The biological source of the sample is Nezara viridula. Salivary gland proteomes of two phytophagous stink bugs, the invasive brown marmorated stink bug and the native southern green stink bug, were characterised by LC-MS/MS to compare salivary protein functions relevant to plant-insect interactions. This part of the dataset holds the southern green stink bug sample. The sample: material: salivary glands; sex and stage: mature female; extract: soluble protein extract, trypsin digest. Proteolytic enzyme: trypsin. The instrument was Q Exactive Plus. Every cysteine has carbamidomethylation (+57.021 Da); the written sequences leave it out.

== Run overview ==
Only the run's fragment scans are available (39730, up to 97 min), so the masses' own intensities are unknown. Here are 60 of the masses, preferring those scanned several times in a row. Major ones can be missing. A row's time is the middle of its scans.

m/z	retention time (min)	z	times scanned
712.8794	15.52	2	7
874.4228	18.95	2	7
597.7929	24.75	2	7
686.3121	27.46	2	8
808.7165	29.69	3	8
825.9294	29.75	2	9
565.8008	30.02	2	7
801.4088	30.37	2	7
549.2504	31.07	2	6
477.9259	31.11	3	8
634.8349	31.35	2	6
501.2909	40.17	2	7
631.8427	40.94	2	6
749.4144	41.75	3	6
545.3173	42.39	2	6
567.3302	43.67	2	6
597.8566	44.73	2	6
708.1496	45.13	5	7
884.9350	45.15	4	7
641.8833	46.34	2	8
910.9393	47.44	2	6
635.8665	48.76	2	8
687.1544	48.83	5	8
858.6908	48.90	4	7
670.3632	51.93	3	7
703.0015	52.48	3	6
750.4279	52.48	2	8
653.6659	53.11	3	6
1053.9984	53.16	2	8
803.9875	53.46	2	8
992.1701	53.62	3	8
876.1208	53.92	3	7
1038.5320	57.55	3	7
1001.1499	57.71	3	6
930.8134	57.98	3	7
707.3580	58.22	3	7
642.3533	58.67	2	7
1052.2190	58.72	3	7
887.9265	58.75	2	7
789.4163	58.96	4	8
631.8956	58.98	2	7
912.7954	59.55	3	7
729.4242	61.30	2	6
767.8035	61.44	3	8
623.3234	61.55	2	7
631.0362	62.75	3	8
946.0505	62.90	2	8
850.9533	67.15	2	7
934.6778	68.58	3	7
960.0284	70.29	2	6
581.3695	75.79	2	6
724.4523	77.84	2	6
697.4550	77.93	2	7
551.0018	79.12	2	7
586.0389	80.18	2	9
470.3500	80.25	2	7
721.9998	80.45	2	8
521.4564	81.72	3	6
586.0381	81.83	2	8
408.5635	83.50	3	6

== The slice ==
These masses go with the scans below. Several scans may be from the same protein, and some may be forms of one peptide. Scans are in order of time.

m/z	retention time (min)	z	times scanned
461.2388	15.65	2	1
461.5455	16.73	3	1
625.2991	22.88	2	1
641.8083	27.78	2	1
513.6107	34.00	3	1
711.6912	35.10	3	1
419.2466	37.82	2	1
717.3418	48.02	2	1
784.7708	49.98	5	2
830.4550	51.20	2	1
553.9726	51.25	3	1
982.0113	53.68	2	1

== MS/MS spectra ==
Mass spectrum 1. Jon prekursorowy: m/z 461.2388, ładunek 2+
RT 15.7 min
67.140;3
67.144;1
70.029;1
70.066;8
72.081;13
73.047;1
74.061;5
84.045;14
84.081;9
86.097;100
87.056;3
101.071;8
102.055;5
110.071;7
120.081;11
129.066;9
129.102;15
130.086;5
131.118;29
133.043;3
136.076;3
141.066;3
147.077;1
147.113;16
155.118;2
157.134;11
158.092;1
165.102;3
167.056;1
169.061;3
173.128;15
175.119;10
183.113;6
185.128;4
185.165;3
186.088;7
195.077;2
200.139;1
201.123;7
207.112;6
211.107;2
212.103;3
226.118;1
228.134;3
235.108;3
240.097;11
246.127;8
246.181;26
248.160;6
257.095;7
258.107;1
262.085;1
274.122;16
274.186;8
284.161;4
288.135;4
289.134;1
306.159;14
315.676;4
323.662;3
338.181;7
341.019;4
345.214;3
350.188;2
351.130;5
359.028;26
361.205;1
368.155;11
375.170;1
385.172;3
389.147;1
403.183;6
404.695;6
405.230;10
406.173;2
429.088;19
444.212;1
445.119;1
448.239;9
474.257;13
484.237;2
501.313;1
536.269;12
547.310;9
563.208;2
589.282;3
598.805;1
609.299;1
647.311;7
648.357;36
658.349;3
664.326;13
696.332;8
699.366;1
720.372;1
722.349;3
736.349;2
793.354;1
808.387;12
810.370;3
Putative peptide: LCTVSDVK (confidence 99%)
Marked peaks:
- imm. V, 72.081
- imm. T, 74.061
- imm. K-NH3, 84.081
- imm. L/I, 86.097
- y1-H2O, 129.102
- y1-NH3, 130.086
- imm. C(cam), 133.043
- y1, 147.113
- a2, 246.127
- y2, 246.181
- b2, 274.122
- y6-H2O++, 315.676
- y3, 361.205
- b3, 375.170
- int(TVSD), 403.183
- y7++, 404.695
- y4, 448.239
- y5, 547.310
- y6, 648.357
- y7, 808.387

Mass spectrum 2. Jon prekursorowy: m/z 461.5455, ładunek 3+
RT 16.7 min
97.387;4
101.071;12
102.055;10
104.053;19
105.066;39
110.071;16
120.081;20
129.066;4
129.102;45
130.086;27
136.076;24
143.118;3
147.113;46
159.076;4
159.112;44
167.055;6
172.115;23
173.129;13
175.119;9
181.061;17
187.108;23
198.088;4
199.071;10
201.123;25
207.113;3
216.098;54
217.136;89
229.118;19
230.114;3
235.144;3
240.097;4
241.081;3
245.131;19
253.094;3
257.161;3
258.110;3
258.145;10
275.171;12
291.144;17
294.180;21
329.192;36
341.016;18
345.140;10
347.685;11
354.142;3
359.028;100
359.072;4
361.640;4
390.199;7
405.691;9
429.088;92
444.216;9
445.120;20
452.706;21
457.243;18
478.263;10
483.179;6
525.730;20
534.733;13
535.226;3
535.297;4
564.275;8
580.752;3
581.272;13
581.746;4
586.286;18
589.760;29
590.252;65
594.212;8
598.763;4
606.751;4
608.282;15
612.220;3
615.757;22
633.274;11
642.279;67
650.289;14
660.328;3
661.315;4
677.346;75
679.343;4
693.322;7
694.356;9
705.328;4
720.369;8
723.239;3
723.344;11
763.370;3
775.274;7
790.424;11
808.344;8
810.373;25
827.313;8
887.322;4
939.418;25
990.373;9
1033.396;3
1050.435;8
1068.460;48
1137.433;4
Putative peptide: VSQEESHEYFK (confidence 99%)
Marked peaks:
- imm. Q, 101.071
- imm. E, 102.055
- imm. H, 110.071
- imm. F, 120.081
- y1-H2O, 129.102
- y1-NH3, 130.086
- imm. Y, 136.076
- y1, 147.113
- a2, 159.112
- b2, 187.108
- y2, 294.180
- int(SQE), 345.140
- int(ESH), 354.142
- y6++, 405.691
- y3, 457.243
- int(EESH), 483.179
- y8-H2O++, 525.730
- y8++, 534.733
- y4, 586.286
- y9-H2O++, 589.760
- y9-NH3++, 590.252
- y9++, 598.763
- y10-H2O++, 633.274
- y10++, 642.279
- y5-H2O, 705.328
- y5, 723.344
- y6, 810.373
- y7, 939.418
- y8, 1068.460

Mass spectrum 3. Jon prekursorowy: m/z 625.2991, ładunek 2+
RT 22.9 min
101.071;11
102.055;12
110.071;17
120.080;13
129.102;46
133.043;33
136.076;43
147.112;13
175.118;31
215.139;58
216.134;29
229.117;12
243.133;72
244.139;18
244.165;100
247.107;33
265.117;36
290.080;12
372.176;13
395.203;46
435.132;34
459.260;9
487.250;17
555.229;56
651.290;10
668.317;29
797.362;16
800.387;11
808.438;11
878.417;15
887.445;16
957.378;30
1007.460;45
Putative peptide: LEEINYEDPK (confidence 75%); alternatively none of these (confidence 25%)
Marked peaks:
- imm. E, 102.055
- y1-H2O, 129.102
- imm. Y, 136.076
- y1, 147.112
- a2, 215.139
- b2, 243.133
- y2, 244.165
- b3, 372.176
- y5, 651.290
- y7, 878.417
- y8, 1007.460

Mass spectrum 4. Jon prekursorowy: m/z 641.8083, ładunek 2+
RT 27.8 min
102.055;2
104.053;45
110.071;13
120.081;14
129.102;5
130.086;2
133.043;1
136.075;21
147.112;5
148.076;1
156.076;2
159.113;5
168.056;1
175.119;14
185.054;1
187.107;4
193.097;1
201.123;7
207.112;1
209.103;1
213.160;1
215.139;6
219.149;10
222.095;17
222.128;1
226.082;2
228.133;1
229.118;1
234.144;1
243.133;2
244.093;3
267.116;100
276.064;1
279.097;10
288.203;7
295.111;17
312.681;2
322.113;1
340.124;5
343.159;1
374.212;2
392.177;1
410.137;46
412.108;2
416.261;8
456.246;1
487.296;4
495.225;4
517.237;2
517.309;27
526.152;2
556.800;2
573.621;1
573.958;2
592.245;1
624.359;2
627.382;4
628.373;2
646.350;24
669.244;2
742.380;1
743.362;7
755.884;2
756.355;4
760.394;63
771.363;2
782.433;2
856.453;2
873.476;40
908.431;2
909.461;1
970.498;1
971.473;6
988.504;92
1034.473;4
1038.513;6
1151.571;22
Putative peptide: MYDLNETQIR (confidence 99%)
Marked peaks:
- imm. E, 102.055
- imm. M, 104.053
- imm. Y, 136.075
- y1, 175.119
- int(DL-CO), 201.123
- int(NE-H2O), 226.082
- int(LN), 228.133
- int(DL), 229.118
- int(NE), 244.093
- a2, 267.116
- int(YD), 279.097
- y2, 288.203
- b2, 295.111
- int(DLN), 343.159
- b3, 410.137
- y3, 416.261
- y4, 517.309
- y5, 646.350
- y6-H2O, 742.380
- y6-NH3, 743.362
- y6, 760.394
- y7-NH3, 856.453
- y7, 873.476
- y8-H2O, 970.498
- y8-NH3, 971.473
- y8, 988.504
- y9, 1151.571

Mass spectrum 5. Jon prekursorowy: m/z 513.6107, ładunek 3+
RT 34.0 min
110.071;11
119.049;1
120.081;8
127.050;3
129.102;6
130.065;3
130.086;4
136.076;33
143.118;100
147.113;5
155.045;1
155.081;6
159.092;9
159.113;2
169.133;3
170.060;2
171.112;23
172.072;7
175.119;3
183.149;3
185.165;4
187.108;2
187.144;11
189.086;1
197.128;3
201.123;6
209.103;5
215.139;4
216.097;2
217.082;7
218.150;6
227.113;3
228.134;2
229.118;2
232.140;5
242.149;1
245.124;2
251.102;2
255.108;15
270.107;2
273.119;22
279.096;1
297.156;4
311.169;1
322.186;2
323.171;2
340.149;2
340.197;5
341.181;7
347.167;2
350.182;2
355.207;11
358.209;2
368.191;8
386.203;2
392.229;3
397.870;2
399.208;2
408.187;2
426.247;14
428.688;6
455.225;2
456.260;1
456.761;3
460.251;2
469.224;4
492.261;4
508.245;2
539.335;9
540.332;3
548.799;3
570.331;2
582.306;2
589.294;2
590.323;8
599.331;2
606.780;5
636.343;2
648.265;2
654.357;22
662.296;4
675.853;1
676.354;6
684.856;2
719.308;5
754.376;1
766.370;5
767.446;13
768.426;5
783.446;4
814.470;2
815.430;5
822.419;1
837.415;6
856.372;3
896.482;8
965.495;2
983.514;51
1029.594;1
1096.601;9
Putative peptide: GLGNTISELDIAHAK (confidence 99%)
Marked peaks:
- imm. H, 110.071
- y1-H2O, 129.102
- y1-NH3, 130.086
- a2, 143.118
- y1, 147.113
- b2, 171.112
- int(GN), 172.072
- int(TI-CO), 187.144
- int(SE-CO), 189.086
- int(TI-H2O), 197.128
- y2-NH3, 201.123
- int(AH), 209.103
- int(TI), 215.139
- int(NT), 216.097
- int(SE), 217.082
- y2, 218.150
- b3, 228.134
- int(LD), 229.118
- int(GNT-H2O), 255.108
- int(GNT), 273.119
- int(IAH), 322.186
- y3, 355.207
- int(LGNT), 386.203
- y4, 426.247
- y9++, 492.261
- y5, 539.335
- y10++, 548.799
- y11-H2O++, 590.323
- y11++, 599.331
- y6-H2O, 636.343
- y6, 654.357
- y13-H2O++, 675.853
- y13-NH3++, 676.354
- y13++, 684.856
- b8-H2O, 754.376
- y7, 767.446
- y8, 896.482
- y9-H2O, 965.495
- y9, 983.514
- y10, 1096.601

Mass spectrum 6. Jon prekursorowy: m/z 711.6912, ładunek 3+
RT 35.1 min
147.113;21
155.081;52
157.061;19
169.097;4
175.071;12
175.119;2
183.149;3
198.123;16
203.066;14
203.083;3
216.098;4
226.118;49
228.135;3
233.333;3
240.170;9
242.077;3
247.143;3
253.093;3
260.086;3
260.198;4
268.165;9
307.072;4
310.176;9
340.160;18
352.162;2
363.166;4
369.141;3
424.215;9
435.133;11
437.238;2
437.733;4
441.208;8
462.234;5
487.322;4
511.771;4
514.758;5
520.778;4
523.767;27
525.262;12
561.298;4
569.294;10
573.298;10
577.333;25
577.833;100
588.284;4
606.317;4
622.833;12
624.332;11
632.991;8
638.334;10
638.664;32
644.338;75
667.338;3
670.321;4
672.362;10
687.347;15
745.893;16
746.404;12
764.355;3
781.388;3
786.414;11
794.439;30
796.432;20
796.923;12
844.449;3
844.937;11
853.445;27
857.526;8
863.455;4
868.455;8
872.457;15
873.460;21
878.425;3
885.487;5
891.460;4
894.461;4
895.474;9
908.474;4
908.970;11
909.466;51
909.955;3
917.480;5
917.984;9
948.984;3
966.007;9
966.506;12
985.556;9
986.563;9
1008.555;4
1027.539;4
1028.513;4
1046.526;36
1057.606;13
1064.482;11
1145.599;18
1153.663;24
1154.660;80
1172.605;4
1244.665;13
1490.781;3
Putative peptide: none found

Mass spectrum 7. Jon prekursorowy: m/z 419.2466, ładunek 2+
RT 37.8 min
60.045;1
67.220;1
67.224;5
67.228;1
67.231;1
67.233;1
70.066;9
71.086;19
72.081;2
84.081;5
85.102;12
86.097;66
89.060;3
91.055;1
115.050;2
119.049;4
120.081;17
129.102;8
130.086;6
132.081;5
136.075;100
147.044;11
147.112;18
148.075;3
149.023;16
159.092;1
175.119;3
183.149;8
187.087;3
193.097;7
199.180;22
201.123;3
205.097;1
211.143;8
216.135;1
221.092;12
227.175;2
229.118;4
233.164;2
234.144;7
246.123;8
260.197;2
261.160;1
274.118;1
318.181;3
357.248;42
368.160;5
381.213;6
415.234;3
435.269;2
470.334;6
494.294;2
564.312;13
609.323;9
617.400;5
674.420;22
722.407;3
Putative peptide: YGFLPIK (confidence 99%)
Marked peaks:
- imm. P, 70.066
- imm. K-NH3, 84.081
- imm. L/I, 86.097
- imm. F, 120.081
- y1-H2O, 129.102
- y1-NH3, 130.086
- imm. Y, 136.075
- y1, 147.112
- int(LP-CO), 183.149
- a2, 193.097
- int(GF), 205.097
- int(LP), 211.143
- b2, 221.092
- int(FL-CO), 233.164
- y2, 260.197
- int(FL), 261.160
- int(GFL), 318.181
- y3, 357.248
- b3, 368.160
- int(GFLP), 415.234
- y4, 470.334
- y5, 617.400
- y6, 674.420

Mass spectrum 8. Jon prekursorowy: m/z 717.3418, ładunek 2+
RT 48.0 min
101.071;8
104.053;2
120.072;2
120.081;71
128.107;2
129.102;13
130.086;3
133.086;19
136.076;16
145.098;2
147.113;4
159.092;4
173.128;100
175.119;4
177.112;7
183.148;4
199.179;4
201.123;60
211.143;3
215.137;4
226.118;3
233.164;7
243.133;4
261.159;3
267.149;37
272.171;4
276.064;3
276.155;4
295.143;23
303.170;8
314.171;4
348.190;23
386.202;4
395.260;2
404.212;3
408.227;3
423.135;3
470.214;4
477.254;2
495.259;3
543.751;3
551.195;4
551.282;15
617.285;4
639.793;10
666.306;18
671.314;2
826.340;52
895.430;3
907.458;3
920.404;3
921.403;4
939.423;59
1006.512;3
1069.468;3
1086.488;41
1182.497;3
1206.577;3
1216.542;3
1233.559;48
Putative peptide: TVFFLCDFQEK (confidence 99%)
Marked peaks:
- imm. Q, 101.071
- imm. F, 120.081
- y1-H2O, 129.102
- y1-NH3, 130.086
- y1, 147.113
- a2, 173.128
- b2, 201.123
- int(FL-CO), 233.164
- int(FL), 261.159
- int(FF-CO), 267.149
- int(CD), 276.064
- y2, 276.155
- int(FF), 295.143
- b3, 348.190
- y3-H2O, 386.202
- y3, 404.212
- int(FFL), 408.227
- int(CDF), 423.135
- y7++, 470.214
- b4-H2O, 477.254
- b4, 495.259
- y8++, 543.751
- int(CDFQ), 551.195
- y4, 551.282
- y9++, 617.285
- y5, 666.306
- y6, 826.340
- y7, 939.423
- y8-NH3, 1069.468
- y8, 1086.488
- y9-NH3, 1216.542
- y9, 1233.559

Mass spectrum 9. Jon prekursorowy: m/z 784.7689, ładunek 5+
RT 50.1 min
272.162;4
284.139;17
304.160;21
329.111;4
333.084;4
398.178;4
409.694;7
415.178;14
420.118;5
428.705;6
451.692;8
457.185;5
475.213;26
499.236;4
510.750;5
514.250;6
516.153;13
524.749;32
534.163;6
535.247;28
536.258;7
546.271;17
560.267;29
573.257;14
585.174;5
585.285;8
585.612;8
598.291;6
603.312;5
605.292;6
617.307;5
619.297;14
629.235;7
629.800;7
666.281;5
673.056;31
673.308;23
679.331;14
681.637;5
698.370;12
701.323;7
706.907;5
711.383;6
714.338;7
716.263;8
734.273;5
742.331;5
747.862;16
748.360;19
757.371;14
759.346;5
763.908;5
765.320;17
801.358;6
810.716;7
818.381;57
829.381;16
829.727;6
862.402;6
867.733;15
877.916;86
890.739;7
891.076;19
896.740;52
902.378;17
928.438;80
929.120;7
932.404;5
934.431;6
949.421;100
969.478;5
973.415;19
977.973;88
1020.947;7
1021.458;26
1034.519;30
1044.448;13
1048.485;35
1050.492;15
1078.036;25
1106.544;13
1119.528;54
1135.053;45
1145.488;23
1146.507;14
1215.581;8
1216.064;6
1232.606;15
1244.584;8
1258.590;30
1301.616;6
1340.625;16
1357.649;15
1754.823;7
Putative peptide: not identified

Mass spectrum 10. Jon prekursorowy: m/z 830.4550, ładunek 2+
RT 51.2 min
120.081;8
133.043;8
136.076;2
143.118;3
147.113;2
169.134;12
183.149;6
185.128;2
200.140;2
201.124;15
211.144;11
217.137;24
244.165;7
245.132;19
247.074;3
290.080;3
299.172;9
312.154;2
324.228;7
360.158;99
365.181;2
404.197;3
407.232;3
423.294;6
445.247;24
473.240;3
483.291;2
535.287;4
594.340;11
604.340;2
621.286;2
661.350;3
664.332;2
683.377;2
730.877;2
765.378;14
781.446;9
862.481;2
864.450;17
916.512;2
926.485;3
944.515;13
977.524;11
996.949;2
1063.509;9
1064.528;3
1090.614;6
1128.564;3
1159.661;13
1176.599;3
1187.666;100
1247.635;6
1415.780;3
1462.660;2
Putative peptide: LMDIPLIVTEQYPK (confidence 99%)
Marked peaks:
- imm. Y, 136.076
- y1, 147.113
- int(IP-CO), 183.149
- int(VT), 201.124
- int(IP), 211.144
- a2, 217.137
- y2, 244.165
- b2, 245.132
- int(MD), 247.074
- int(IPL), 324.228
- b3, 360.158
- y3, 407.232
- int(PLIV), 423.294
- a4, 445.247
- b4, 473.240
- y4, 535.287
- y10++, 594.340
- y5, 664.332
- b6, 683.377
- y6, 765.378
- y7, 864.450
- y8, 977.524
- y9, 1090.614
- y10, 1187.666
- y12, 1415.780

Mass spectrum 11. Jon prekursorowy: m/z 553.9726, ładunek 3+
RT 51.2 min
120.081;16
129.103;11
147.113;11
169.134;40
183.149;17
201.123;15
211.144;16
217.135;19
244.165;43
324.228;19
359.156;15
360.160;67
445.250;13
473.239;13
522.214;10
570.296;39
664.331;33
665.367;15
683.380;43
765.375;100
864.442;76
The same neutral mass as scan 10, in a different charge state and at about the same time. Recurring here: scan 10's b3, b4, b6, y1, y2, y5, y6 and y7.
Putative peptide: LMDIPLIVTEQYPK (confidence 99%)
Marked peaks:
- y1-H2O, 129.103
- y1, 147.113
- int(IP-CO), 183.149
- int(VT), 201.123
- int(IP), 211.144
- a2, 217.135
- y2, 244.165
- int(IPL), 324.228
- int(TEQ), 359.156
- b3, 360.160
- a4, 445.250
- b4, 473.239
- b5, 570.296
- y5, 664.331
- b6-H2O, 665.367
- b6, 683.380
- y6, 765.375
- y7, 864.442

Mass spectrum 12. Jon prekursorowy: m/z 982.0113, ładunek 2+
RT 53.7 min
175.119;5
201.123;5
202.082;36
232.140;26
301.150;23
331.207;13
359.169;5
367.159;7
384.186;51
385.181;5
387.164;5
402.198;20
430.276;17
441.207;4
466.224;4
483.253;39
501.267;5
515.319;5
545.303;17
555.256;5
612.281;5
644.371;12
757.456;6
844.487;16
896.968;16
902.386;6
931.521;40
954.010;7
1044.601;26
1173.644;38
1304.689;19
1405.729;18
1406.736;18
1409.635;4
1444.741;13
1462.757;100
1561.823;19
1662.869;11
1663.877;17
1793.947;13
Putative peptide: SNVTVGTMELSSLVDVVGR (confidence 99%)
Marked peaks:
- y1, 175.119
- int(VT), 201.123
- b2, 202.082
- y2, 232.140
- b3, 301.150
- y3, 331.207
- b4-H2O, 384.186
- b4, 402.198
- y4, 430.276
- b5-H2O, 483.253
- b5, 501.267
- y5, 545.303
- y6, 644.371
- y7, 757.456
- y8, 844.487
- b9-NH3, 902.386
- y9, 931.521
- y10, 1044.601
- y11, 1173.644
- y12, 1304.689
- y13, 1405.729
- y13 isotope, 1406.736
- y14-H2O, 1444.741
- y14, 1462.757
- y15, 1561.823
- y16, 1662.869
- y16 isotope, 1663.877

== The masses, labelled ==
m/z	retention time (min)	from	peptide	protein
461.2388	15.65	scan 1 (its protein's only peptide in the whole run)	LCTVSDVK	MD-2-related lipid-recognition domain-containing protein (A0A9P0DYJ9) (rests on one peptide)
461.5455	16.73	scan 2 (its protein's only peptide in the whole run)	VSQEESHEYFK	pyridoxal 5'-phosphate synthase (A0A9P0MWN6) (rests on one peptide)
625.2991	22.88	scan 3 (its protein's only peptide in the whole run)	LEEINYEDPK (uncertain)	Large ribosomal subunit protein mL38 (A0A9P0EEP7), if the peptide is right (rests on one peptide)
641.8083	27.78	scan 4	MYDLNETQIR	Galactose-1-phosphate uridylyltransferase (A0A9P0HBK4)
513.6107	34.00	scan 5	GLGNTISELDIAHAK	Isochorismatase domain-containing protein 1 (A0A9P0HD56)
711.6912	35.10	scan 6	unknown	-
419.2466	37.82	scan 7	YGFLPIK	Isochorismatase domain-containing protein 1 (A0A9P0HD56)
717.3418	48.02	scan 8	TVFFLCDFQEK	Isochorismatase domain-containing protein 1 (A0A9P0HD56)
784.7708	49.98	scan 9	unknown	-
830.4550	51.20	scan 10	LMDIPLIVTEQYPK	Isochorismatase domain-containing protein 1 (A0A9P0HD56)
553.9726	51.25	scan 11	LMDIPLIVTEQYPK	Isochorismatase domain-containing protein 1 (A0A9P0HD56)
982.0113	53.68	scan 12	SNVTVGTMELSSLVDVVGR	Galactose-1-phosphate uridylyltransferase (A0A9P0HBK4)

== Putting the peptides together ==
- Scans 4 and 12: 2 peptides of Galactose-1-phosphate uridylyltransferase (NEZAVI_LOCUS8523, A0A9P0HBK4). These scans cover residues 7-25 and 136-145 of its 291 residues.
- Scans 5, 7, 8, 10 and 11: 4 peptides of Isochorismatase domain-containing protein 1 (NEZAVI_LOCUS9202, A0A9P0HD56). These scans cover residues 8-14, 16-26 and 49-77 of its 197 residues.